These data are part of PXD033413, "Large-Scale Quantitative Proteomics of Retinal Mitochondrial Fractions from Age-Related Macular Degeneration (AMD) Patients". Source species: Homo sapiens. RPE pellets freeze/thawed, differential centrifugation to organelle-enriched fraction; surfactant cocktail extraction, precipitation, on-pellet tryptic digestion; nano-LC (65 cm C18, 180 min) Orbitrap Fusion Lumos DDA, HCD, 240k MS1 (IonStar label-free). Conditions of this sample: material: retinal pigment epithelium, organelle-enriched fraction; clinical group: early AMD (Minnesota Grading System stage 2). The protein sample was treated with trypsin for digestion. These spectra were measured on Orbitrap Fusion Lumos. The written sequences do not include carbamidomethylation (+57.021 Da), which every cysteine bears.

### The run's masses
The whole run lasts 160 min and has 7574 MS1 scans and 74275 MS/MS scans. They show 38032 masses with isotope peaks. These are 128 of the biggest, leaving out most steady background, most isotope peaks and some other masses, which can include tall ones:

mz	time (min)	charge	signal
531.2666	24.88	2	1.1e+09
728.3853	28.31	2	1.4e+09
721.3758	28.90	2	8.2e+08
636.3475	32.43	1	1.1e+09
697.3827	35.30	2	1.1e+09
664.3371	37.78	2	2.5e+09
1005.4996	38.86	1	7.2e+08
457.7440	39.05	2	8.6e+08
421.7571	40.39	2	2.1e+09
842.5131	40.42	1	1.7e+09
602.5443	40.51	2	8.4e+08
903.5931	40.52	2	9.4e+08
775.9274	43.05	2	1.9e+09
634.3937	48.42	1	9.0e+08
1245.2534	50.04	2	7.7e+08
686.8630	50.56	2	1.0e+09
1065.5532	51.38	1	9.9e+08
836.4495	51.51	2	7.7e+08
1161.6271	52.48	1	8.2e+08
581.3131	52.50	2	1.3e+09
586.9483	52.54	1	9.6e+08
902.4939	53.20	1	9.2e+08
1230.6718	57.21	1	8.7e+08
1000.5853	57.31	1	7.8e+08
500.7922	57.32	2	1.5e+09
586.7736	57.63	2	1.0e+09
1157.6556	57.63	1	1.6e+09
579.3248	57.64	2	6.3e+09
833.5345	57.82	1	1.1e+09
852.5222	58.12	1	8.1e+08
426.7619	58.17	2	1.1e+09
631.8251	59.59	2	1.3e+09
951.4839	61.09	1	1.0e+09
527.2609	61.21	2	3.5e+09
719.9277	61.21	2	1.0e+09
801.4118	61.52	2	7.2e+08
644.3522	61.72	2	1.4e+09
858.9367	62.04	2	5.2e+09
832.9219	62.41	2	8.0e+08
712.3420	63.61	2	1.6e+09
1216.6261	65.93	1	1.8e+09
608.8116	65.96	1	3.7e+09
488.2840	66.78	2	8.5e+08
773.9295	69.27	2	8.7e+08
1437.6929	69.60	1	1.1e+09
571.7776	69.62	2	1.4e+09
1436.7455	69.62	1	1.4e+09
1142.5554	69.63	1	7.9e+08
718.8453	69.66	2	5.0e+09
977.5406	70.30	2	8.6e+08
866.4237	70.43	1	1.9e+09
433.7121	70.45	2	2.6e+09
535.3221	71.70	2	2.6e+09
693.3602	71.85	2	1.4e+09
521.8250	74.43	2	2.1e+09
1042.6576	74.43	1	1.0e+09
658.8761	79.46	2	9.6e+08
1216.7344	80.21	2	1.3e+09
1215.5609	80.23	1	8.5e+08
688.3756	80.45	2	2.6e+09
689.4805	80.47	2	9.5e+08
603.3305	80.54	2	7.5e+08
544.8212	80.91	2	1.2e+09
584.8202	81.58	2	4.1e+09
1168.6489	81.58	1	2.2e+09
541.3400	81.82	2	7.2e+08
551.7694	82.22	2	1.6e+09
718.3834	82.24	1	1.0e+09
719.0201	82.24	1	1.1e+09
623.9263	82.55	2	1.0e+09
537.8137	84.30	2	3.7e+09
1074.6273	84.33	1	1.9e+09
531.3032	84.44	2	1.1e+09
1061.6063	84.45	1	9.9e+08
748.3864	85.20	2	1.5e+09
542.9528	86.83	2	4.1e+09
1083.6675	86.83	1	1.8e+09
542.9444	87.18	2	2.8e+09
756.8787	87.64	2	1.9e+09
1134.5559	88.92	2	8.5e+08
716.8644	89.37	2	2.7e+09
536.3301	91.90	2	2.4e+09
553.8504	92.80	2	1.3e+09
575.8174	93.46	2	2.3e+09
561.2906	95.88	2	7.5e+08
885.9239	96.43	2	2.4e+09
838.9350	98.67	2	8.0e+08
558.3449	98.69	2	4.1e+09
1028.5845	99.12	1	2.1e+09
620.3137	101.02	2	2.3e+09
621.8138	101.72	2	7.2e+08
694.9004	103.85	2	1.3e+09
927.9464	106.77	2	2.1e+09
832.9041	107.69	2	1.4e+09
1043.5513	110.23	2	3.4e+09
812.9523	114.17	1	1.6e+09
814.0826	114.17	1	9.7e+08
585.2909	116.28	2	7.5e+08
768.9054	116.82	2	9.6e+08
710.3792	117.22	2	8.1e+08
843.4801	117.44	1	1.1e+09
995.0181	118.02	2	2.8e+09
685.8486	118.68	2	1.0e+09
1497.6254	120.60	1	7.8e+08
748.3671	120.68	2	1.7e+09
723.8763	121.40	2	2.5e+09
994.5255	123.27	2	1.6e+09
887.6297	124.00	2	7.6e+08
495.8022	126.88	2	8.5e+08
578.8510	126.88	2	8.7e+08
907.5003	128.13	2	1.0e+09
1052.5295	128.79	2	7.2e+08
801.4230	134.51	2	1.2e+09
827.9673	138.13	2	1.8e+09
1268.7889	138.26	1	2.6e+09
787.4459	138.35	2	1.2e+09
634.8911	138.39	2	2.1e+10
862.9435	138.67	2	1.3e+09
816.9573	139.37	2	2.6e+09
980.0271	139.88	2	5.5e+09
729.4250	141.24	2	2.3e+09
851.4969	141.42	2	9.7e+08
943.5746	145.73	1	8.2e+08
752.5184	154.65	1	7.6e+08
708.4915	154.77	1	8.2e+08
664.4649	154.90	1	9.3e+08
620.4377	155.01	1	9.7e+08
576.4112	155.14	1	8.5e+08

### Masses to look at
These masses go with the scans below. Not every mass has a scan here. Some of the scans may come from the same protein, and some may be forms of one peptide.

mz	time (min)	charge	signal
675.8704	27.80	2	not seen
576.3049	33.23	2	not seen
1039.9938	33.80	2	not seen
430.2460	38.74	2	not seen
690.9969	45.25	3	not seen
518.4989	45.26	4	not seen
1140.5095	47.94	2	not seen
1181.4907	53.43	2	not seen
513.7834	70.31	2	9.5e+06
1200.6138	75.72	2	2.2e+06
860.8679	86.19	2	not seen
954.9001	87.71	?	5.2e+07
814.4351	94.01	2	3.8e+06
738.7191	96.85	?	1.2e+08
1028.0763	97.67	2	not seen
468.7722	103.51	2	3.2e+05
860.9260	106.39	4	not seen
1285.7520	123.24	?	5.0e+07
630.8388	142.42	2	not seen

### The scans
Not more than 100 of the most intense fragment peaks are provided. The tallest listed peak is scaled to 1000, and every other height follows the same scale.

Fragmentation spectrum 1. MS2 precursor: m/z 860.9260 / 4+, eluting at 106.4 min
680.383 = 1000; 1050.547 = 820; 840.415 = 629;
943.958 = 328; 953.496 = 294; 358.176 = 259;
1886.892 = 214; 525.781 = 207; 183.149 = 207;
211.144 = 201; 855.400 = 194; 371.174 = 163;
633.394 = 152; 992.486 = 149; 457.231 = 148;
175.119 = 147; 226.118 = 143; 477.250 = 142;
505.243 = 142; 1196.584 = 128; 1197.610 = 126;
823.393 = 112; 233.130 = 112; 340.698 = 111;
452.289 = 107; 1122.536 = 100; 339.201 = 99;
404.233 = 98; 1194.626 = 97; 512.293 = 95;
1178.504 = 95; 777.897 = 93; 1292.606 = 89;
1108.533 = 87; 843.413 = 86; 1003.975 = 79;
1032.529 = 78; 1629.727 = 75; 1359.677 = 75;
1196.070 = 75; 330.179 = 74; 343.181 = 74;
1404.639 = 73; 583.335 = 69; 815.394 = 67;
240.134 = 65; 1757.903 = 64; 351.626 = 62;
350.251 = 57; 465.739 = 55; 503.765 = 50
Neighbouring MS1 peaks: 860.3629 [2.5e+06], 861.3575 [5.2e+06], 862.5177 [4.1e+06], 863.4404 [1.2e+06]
Matched peaks:
175.119: y1
183.149: PL-28 internal
211.144: PL internal
226.118: PQ internal
233.130: b4-18^2
240.134: b2-18
339.201: PQI internal
340.698: y6^2
358.176: PPY internal
371.174: PLC internal
452.289: PQII internal
477.250: y8^2
505.243: PPYF internal
512.293: y4
525.781: y9^2
583.335: y5
680.383: y6
777.897: y13^2
823.393: y7-17
840.415: y7
943.958: b16^2
953.496: y8
992.486: b17^2
1032.529: b8
1050.547: y9
1122.536: b19^2
1196.070: b20^2
1196.584: y21-17^2
1197.610: y10
1757.903: b15
1886.892: b16
Best hit: EKPQIICYPGTGHYIEPPYFPLCPASLHR (confidence 0.90)

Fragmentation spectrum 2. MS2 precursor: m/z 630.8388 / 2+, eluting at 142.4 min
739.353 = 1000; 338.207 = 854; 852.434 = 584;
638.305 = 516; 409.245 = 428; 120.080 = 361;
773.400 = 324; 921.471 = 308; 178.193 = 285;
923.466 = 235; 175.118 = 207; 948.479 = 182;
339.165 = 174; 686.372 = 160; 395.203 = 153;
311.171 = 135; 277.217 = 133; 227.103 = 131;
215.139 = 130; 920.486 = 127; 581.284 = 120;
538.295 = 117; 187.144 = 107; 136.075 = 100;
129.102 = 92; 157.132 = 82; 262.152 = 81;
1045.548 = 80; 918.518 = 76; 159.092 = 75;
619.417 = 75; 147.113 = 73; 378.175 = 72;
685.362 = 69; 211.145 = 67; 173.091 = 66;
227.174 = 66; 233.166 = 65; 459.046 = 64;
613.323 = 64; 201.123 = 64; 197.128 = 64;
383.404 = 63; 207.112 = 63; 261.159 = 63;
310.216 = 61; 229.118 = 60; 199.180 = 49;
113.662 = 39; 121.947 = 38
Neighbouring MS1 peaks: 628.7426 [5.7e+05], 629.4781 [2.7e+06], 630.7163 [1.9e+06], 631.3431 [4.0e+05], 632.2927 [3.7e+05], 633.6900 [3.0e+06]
Matched peaks:
136.075: imm Y
159.092: imm W
175.118: y1
187.144: LT-28 internal
197.128: a2
199.180: IL-28 internal
207.112: b2-18
215.139: LT internal
227.174: IL internal
310.216: a3
338.207: b3
378.175: y3-17
395.203: y3
409.245: b4
581.284: y4
638.305: y5
739.353: y6
852.434: y7
923.466: y8
Best hit: (pyro)-QILALTGWGYR (confidence 0.99)

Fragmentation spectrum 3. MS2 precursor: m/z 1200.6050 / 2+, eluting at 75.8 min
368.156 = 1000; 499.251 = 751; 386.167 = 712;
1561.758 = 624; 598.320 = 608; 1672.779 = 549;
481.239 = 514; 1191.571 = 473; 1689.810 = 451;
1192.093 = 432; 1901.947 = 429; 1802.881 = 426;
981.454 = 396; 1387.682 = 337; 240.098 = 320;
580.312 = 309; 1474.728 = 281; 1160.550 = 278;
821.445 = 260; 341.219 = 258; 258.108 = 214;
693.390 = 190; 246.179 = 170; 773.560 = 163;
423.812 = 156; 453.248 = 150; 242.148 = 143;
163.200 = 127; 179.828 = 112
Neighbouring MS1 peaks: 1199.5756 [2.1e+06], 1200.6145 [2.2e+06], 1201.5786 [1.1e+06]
Matched peaks:
240.098: b2-18
242.148: QI internal
246.179: y2
258.108: b2
341.219: QIV internal
368.156: b3-18
386.167: b3
481.239: b4-18
499.251: b4
580.312: b5-18
598.320: b5
693.390: b6-18
821.445: b7-18
1160.550: y10
1192.093: prec-17^2
1387.682: y13
1474.728: y14
1561.758: y15
1672.779: y16-17
1689.810: y16
1802.881: y17
1901.947: y18
Best hit: EQQIVIQSSGGLSKD(-h2o)DIENMVK (confidence 0.15) or EQQIVIQSSGGLSKDD(-h2o)IENMVK (confidence 0.15) or other (confidence 0.70)

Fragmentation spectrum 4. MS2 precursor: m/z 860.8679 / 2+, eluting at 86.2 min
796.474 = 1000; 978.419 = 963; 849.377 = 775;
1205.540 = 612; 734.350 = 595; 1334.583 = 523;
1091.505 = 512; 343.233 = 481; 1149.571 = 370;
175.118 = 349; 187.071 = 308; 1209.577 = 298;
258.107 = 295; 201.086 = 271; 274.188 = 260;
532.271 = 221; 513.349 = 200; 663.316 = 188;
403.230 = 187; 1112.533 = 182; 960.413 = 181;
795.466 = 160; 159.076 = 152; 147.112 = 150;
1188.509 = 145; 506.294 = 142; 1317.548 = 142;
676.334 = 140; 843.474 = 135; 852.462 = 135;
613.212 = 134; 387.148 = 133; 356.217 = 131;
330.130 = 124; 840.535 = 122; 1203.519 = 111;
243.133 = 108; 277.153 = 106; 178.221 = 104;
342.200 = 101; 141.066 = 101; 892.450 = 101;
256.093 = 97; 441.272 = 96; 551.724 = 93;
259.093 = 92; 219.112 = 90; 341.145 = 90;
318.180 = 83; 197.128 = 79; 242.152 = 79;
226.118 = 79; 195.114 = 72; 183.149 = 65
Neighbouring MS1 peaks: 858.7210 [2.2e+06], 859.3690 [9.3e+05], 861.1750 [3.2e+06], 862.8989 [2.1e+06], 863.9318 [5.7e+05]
Matched peaks:
159.076: a2
175.118: y1
187.071: b2
201.086: AE internal
243.133: LE internal
258.107: b3
259.093: EE internal
274.188: y2
330.130: AEE internal
387.148: b4
403.230: y3
532.271: y4
613.212: b6-17
663.316: y5
734.350: y6
849.377: y7
960.413: y8-18
978.419: y8
1091.505: y9
1188.509: y10-17
1205.540: y10
1317.548: y11-17
1334.583: y11
Best hit: ADAEENLEDAMEEVR (confidence 0.99)

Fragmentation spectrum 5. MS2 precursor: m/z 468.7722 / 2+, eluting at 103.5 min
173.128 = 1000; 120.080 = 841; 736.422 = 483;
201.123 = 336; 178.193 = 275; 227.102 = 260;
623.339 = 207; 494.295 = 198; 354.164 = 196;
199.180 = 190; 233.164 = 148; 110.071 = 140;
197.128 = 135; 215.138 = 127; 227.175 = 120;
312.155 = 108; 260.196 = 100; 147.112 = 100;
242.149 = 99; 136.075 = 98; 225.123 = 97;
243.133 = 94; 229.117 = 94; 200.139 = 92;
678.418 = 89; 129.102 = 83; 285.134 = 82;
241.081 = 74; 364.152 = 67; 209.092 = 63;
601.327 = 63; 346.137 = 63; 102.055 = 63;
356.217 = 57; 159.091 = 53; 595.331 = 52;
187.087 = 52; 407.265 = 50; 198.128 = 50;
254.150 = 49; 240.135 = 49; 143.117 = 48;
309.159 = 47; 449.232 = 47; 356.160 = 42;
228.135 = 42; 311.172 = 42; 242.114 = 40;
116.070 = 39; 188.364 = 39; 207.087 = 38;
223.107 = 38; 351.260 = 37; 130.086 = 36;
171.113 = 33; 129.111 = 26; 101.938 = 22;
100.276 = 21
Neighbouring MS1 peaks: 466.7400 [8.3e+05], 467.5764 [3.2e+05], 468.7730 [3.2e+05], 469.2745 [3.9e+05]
Matched peaks:
102.055: imm E
120.080: imm F
129.102: y1-18
130.086: y1-17
147.112: y1
173.128: a2
199.180: LL-28 internal
201.123: b2
215.138: LE-28 internal
225.123: LE-18 internal
227.175: LL internal
243.133: LE internal
260.196: y2
346.137: ESF-18 internal
356.217: LLE internal
364.152: ESF internal
407.265: y3
494.295: y4
623.339: y5
736.422: y6
Best hit: SLLESFLK (confidence 0.99)

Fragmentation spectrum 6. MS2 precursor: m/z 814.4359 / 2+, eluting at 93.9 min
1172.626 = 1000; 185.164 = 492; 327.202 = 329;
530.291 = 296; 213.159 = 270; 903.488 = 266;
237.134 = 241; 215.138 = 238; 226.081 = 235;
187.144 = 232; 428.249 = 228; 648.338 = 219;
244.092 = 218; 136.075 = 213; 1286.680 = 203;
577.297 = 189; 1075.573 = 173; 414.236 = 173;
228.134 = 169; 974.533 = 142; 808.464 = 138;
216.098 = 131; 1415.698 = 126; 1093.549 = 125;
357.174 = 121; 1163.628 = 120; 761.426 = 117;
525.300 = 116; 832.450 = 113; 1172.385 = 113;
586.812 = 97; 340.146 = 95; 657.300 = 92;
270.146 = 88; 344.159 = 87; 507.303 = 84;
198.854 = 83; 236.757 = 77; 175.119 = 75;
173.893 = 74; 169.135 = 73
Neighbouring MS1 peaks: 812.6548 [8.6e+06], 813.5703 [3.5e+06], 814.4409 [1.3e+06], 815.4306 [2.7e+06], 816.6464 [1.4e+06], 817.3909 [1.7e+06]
Matched peaks:
136.075: imm Y
185.164: a2
213.159: b2
216.098: NE-28 internal
226.081: NE-18 internal
228.134: IN internal
244.092: NE internal
270.146: PTA internal
327.202: b3
357.174: INE internal
414.236: y4
525.300: PTAAAL internal
577.297: y5
586.812: y12^2
648.338: y6
761.426: y7
832.450: y8
903.488: y9
974.533: y10
1075.573: y11
1172.626: y12
1415.698: y14
Best hit: VINEPTAAALAYGLD(-h2o)K (confidence 0.85) or other (confidence 0.15)

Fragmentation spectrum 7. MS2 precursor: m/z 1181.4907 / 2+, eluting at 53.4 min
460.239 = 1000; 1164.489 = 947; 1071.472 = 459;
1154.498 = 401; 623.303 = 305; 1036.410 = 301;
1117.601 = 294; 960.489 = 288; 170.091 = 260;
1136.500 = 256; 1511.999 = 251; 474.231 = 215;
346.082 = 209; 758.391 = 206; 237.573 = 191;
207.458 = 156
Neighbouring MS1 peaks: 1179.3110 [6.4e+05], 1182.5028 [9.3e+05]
Matched peaks:
460.239: y4
623.303: y5
960.489: y8
Best hit: NMDDYEDFDEKHSIYPSEK (confidence 0.60) or other (confidence 0.40)

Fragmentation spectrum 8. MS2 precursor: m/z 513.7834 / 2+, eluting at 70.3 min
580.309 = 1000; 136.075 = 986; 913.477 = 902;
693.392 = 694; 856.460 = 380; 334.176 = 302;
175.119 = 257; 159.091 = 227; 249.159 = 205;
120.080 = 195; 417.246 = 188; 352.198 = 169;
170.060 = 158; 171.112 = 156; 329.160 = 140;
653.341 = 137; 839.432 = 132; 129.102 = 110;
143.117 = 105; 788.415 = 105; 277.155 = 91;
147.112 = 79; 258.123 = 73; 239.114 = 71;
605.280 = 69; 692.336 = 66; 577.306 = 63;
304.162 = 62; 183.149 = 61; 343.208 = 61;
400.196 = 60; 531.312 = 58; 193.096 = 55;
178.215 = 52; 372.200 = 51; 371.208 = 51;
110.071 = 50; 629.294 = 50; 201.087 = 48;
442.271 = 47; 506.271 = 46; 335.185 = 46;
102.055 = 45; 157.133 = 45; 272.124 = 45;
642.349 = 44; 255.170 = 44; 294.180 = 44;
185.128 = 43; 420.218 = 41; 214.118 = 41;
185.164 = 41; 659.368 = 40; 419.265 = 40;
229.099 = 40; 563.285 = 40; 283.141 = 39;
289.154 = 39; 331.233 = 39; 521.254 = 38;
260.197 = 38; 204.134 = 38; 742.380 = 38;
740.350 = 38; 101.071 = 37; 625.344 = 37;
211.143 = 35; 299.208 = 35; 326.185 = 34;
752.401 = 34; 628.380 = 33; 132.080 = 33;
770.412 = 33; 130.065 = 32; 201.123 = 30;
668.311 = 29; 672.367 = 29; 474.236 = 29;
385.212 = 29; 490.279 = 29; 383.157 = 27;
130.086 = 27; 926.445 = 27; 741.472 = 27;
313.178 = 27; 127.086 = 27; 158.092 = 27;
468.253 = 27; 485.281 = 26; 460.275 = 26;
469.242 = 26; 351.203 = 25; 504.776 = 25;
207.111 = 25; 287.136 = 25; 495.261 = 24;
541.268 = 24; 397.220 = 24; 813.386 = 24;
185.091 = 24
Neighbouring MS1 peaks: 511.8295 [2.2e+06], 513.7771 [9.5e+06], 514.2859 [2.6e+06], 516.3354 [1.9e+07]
Matched peaks:
102.055: imm E
136.075: imm Y
143.117: a2
158.092: y1-17
171.112: b2
175.119: y1
249.159: YL-28 internal
277.155: YL internal
287.136: y2-17
304.162: y2
334.176: b3
417.246: y3
420.218: y6-17^2
504.776: prec-18^2
563.285: y4-17
580.309: y4
693.392: y5
839.432: y6-17
856.460: y6
913.477: y7
Best hit: LGYLYLER (confidence 0.99)
Likely interfering peptide: THLPGFVEQAEALK (3+, m/z 513.94): y1 147.112, b2 239.114, y2 260.197, y3 331.233, b3 352.198, y4 460.275, b5 506.271, y5 531.312, b6 653.341, y6 659.368, y7 788.415

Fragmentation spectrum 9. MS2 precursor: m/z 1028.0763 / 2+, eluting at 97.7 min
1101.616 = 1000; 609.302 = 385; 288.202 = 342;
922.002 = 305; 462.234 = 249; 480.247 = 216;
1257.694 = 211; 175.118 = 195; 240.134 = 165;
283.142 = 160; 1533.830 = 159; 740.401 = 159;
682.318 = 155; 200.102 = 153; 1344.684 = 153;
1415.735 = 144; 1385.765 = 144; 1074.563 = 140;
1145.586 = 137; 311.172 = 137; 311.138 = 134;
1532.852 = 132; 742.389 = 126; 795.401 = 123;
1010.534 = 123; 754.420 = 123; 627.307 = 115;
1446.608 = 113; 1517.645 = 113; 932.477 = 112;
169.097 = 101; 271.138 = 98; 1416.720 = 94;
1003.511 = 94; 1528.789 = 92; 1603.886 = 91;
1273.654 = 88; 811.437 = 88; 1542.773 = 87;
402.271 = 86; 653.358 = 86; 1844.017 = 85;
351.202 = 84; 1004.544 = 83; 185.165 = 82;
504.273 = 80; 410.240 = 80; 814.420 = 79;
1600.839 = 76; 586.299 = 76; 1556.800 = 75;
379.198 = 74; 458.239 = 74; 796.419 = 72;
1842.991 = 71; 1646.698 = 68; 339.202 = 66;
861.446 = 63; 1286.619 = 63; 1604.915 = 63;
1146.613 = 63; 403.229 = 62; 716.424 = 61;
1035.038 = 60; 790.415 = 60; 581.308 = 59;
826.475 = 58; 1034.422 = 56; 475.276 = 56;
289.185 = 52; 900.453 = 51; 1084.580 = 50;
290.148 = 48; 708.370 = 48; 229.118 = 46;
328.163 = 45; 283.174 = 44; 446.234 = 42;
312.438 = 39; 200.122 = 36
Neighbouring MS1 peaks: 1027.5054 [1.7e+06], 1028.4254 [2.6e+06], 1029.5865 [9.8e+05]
Matched peaks:
175.118: y1
185.165: a2
240.134: PAA internal
288.202: y2
290.148: AAF internal
311.172: PAAA internal
403.229: y3
458.239: PAAAF internal
586.299: PAAAFQ internal
754.420: y6
922.002: y17^2
1084.580: y9-17
1101.616: y9
1257.694: y11
1385.765: y12
1603.886: y14
1842.991: y17
Best hit: VIPAAAFQGVPHLTHLDLR (confidence 0.99)
Likely interfering peptide: GAAAQGQTQTVAAQAQALAAQAAAAAHAAQAHR (3+, m/z 1027.86): b3 200.102, b4 271.138, y8 861.446, y9 932.477, y10 1003.511, y12 1145.586, y13 1273.654, y14 1344.684

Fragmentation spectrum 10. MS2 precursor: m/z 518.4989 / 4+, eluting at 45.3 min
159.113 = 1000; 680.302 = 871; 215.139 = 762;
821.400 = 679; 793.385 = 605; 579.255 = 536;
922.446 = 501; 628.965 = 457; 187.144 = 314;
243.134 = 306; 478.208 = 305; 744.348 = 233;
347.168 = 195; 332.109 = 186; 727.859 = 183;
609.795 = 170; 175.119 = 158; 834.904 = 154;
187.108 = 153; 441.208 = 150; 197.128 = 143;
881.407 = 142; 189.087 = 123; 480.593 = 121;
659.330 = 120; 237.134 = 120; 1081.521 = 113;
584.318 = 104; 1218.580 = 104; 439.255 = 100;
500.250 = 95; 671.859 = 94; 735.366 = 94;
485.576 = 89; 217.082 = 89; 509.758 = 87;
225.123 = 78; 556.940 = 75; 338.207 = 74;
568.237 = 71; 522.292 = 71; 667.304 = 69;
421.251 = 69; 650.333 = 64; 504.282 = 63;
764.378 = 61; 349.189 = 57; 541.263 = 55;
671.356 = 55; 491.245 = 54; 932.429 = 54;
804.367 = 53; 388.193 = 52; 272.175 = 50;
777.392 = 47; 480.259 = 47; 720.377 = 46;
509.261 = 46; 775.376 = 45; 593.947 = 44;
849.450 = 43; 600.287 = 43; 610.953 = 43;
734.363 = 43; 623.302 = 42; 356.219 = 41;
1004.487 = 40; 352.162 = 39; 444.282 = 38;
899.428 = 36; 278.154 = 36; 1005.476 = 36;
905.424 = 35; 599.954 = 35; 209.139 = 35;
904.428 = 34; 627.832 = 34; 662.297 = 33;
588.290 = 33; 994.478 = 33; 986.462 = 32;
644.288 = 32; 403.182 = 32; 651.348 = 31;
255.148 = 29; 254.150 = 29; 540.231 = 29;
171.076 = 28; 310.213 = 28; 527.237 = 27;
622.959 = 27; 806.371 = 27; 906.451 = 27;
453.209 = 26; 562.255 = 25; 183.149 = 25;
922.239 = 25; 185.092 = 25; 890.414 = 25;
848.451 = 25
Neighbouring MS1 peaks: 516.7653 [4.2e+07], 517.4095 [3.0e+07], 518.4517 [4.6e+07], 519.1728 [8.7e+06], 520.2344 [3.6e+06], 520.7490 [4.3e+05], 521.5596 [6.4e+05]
Matched peaks:
159.113: a2
175.119: y1
187.108: b2
332.109: SED internal
352.162: DVH internal
403.182: b4
421.251: y3
441.208: y6^2
485.576: y11^3
541.263: y8^2
556.940: y13^3
584.318: y4
599.954: y14^3
600.287: y14^3 M+1
609.795: y9^2
628.965: y15^3
659.330: y10^2
727.859: y11^2
744.348: y5
777.392: y12^2
834.904: y13^2
881.407: y6
899.428: y14^2
1081.521: y8
1218.580: y9
Best hit: SVSEDVHVHSLHCYFVR (confidence 0.99)
Likely interfering peptide: ITGNMGLAMK (2+, m/z 518.27): b2 215.139, y2 278.154, y3 349.189, y6 650.333, y7 764.378, y8 821.400, y9 922.446

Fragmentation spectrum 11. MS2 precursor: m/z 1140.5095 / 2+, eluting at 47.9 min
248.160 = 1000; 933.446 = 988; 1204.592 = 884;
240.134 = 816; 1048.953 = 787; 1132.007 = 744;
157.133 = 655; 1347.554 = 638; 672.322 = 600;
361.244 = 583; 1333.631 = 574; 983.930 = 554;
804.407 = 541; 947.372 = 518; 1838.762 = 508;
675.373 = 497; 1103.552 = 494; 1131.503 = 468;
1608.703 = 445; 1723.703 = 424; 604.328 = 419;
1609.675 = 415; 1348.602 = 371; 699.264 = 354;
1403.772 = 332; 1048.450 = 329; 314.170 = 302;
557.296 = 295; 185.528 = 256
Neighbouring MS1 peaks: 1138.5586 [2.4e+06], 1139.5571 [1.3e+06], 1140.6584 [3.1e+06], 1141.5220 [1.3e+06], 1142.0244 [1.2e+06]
Matched peaks:
157.133: a2
248.160: y2
314.170: b3
361.244: y3
557.296: b5
604.328: y5
672.322: b6
675.373: y6
804.407: y7
933.446: y8
947.372: b8
983.930: y17^2
1048.450: y18^2
1048.953: y18^2 M+1
1103.552: y10
1131.503: prec-18^2
1132.007: prec-17^2
1204.592: y11
1333.631: y12
1347.554: b12
1608.703: y14
1723.703: y15
1838.762: y16
Best hit: AIEKDDCDETGIEEANELTK (confidence 0.99)

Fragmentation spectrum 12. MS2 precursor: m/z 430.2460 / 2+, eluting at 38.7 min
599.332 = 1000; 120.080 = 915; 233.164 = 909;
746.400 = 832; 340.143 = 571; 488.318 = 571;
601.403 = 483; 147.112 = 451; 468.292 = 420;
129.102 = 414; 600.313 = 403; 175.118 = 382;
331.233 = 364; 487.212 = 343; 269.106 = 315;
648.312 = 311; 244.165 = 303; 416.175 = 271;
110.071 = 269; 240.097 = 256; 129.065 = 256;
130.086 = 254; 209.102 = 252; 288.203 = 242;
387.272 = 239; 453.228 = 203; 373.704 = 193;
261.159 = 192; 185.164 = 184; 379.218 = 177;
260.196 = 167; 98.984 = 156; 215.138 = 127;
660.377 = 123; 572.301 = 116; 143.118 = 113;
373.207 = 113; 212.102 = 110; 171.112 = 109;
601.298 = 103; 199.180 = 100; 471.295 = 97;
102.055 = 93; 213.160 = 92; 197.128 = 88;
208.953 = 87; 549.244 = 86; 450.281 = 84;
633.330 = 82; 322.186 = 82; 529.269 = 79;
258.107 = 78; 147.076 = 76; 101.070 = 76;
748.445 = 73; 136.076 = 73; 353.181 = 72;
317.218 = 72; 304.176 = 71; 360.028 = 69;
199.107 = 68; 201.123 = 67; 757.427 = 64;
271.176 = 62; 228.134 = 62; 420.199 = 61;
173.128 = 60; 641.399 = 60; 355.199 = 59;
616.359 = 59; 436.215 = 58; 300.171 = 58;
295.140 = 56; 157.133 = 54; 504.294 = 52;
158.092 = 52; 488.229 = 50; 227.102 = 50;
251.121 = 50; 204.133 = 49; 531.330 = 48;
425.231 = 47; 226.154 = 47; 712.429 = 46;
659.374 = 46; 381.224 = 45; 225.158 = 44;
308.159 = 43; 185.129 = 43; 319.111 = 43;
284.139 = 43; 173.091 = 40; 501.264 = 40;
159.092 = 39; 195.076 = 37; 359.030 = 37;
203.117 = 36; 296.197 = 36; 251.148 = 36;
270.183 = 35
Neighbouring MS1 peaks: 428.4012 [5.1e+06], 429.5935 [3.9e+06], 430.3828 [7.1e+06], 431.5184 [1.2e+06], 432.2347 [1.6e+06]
Matched peaks:
110.071: imm H
120.080: imm F
129.102: y1-18
130.086: y1-17
147.112: y1
233.164: a2
260.196: y2
261.159: b2
300.171: y5^2
322.186: HAL internal
331.233: y3
340.143: MHA internal
373.704: y6^2
416.175: FMH internal
450.281: y4-18
453.228: MHAL internal
468.292: y4
487.212: FMHA internal
599.332: y5
746.400: y6
Best hit: LFMHALK (confidence 0.99)

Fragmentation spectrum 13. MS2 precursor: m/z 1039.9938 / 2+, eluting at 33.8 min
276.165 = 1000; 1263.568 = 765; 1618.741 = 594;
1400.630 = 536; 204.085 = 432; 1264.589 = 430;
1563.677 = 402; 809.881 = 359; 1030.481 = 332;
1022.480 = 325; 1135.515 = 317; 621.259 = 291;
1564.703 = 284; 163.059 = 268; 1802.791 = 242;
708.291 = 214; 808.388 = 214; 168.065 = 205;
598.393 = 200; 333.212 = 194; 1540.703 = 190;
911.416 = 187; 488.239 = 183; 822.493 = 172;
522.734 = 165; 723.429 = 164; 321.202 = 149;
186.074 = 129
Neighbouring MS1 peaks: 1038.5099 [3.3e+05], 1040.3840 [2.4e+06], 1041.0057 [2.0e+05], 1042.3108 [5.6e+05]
Matched peaks:
276.165: y2
488.239: y4
1030.481: b10
1135.515: y11
1263.568: y13
1400.630: y14
1563.677: y15
1802.791: b18
Best hit: LSQSVYHGASSEGSLSPDTR via the M+1 peak (confidence 0.90)

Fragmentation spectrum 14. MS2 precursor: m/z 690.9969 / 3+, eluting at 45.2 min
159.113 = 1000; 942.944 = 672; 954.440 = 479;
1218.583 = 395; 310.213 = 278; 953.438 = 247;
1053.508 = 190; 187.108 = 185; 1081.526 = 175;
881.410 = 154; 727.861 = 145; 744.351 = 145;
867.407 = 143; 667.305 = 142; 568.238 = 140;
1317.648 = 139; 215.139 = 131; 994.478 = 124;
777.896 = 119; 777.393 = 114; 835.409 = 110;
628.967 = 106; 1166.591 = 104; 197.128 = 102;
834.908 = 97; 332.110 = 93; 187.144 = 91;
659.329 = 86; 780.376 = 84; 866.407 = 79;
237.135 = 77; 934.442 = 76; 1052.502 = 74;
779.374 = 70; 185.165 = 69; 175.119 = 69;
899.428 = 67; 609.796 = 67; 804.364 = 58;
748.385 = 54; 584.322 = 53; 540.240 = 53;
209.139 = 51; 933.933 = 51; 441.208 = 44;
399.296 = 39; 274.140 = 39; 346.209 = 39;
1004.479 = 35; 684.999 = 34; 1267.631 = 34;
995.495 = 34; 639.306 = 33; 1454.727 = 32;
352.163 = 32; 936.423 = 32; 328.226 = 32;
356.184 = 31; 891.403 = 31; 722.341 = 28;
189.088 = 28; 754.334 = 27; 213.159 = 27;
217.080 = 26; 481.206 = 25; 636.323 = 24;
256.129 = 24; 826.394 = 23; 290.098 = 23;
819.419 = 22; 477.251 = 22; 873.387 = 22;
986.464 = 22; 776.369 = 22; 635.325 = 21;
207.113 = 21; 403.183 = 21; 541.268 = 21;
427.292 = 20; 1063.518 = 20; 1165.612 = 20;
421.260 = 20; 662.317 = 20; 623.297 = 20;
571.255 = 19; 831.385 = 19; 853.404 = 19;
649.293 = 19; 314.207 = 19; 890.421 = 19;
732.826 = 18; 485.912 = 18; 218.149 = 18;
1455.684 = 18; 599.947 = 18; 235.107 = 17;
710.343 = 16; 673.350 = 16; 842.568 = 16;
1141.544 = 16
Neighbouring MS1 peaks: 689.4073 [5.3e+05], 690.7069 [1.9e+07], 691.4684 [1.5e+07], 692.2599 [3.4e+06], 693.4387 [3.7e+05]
The same neutral mass as scan 10, at another charge and at about the same time. Recurring here: scan 10's y9, y9^2, y10^2, y11^2, y12^2, y13^2, y14^2 and y15^3.
Matched peaks:
159.113: a2
175.119: y1
187.108: b2
189.088: SE-28 internal
209.139: VH-28 internal
217.080: SE internal
237.135: VH internal
256.129: b3-18
274.140: b3
332.110: SED internal
352.163: DVH internal
403.183: b4
421.260: y3
441.208: y6^2
481.206: EDVH internal
541.268: y8^2
584.322: y4
609.796: y9^2
628.967: y15^3
659.329: y10^2
684.999: prec-18^3
727.861: y11^2
744.351: y5
754.334: b7
777.393: y12^2
777.896: y12^2 M+1
826.394: y13-17^2
834.908: y13^2
835.409: y13^2 M+1
853.404: b8
881.410: y6
890.421: y14-18^2
899.428: y14^2
933.933: y15-18^2
934.442: y15-18^2 M+1
942.944: y15^2
1063.518: y8-18
1081.526: y8
1218.583: y9
1317.648: y10
Best hit: SVSEDVHVHSLHCYFVR (confidence 0.99)
Likely interfering peptide: ITLVSSGSGTMGAAK (2+, m/z 690.36): b2 215.139, y2 218.149, y4 346.209, b4 427.292, y5 477.251, y9 779.374, y10 866.407, y11 953.438, y12 1052.502

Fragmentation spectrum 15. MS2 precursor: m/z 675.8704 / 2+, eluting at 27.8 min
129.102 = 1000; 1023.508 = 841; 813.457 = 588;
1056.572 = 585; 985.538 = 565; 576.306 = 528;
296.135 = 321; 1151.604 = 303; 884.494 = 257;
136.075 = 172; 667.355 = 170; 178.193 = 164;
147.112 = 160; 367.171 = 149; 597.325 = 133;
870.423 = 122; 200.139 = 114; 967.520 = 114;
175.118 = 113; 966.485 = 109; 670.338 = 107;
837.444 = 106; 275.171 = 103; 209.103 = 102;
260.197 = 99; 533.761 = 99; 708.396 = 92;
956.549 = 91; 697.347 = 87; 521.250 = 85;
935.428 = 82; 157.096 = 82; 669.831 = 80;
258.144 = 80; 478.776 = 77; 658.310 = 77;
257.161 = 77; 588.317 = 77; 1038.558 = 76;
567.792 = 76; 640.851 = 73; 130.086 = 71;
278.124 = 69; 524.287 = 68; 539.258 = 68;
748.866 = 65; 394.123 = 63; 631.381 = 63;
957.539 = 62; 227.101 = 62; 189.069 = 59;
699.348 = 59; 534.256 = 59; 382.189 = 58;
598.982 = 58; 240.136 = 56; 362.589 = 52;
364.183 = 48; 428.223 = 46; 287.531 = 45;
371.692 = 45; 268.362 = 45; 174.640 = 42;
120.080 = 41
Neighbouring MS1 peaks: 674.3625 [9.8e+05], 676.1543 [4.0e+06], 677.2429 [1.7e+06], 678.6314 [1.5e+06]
Matched peaks:
120.080: imm F
175.118: y1
200.139: b2
524.287: y4
567.792: y10-17^2
576.306: y10^2
667.355: prec-17^2
697.347: b7-17
708.396: y6
837.444: y7
966.485: y8
1023.508: y9
1151.604: y10
Best hit: AKKGEEALFTTR (confidence 0.99)

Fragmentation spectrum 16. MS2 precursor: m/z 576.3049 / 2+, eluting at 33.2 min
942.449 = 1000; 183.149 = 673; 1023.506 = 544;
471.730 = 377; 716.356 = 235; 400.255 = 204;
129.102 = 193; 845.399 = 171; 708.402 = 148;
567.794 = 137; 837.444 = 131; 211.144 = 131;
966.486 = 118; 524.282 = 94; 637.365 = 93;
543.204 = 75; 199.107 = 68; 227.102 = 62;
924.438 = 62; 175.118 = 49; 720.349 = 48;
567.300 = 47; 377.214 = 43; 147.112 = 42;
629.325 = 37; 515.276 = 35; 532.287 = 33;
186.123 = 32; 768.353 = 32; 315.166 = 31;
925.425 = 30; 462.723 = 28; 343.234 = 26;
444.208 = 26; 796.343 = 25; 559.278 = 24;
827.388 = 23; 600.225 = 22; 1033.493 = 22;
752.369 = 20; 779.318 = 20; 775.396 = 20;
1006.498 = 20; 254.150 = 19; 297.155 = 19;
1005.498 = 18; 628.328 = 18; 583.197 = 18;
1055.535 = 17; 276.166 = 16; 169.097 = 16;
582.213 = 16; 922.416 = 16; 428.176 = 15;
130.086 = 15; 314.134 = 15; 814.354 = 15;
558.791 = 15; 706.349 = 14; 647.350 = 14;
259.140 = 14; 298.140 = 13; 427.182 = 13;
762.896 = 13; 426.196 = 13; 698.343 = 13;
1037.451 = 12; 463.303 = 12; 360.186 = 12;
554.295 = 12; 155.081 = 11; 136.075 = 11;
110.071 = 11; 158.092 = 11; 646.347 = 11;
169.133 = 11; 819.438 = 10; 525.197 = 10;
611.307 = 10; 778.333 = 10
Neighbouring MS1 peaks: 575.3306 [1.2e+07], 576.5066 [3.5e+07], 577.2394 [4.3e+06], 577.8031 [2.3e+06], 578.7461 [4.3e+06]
Against scan 15, this peptide measures about 199.13 Da lighter. Recurring here: that scan's y1, y4, y6, y7, y8 and y9.
Matched peaks:
158.092: y1-17
169.097: b2-17
175.118: y1
186.123: b2
259.140: y2-17
276.166: y2
297.155: b3-18
298.140: b3-17
315.166: b3
360.186: y3-17
377.214: y3
426.196: b4-18
427.182: b4-17
444.208: b4
524.282: y4
567.300: prec-18^2
567.794: prec-17^2
611.307: b6-17
628.328: b6
637.365: y5
708.402: y6
775.396: b7
819.438: y7-18
837.444: y7
966.486: y8
1005.498: y9-18
1006.498: y9-18 M+1
1023.506: y9
Best hit: KGEEALFTTR (confidence 0.99)

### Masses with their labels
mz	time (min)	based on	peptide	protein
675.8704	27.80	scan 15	AKKGEEALFTTR	SEC62
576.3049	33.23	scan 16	KGEEALFTTR	SEC62
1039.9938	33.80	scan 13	LSQSVYHGASSEGSLSPDTR via the M+1 peak	WASF3
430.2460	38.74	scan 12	LFMHALK	FICD
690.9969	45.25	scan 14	SVSEDVHVHSLHCYFVR	ACOT8
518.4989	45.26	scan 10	SVSEDVHVHSLHCYFVR	ACOT8
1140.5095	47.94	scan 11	AIEKDDCDETGIEEANELTK	ADCY9
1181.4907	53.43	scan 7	NMDDYEDFDEKHSIYPSEK (uncertain)	LMBRD2, if the peptide is right
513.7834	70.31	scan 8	LGYLYLER	CHADL
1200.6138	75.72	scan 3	EQQIVIQSSGGLSKD(-h2o)DIENMVK (only a guess)	HSPA9, if the peptide is right
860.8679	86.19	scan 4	ADAEENLEDAMEEVR	LMBRD2
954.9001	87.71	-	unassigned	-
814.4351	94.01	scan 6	VINEPTAAALAYGLD(-h2o)K	HSPA9
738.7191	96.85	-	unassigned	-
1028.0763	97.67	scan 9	VIPAAAFQGVPHLTHLDLR	CHADL
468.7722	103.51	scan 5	SLLESFLK	SNX19
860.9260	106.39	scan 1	EKPQIICYPGTGHYIEPPYFPLCPASLHR	ACOT4
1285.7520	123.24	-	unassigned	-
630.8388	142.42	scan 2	(pyro)-QILALTGWGYR	SPG21

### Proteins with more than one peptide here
- Scans 8 and 9: 2 peptides of Chondroadherin-like protein (CHADL, Q6NUI6). These scans cover residues 76-94 and 499-506 of its 762 residues.
- Scans 15 and 16: 2 peptides of Translocation protein SEC62 (SEC62, Q99442). These scans cover residues 64-75 of its 399 residues.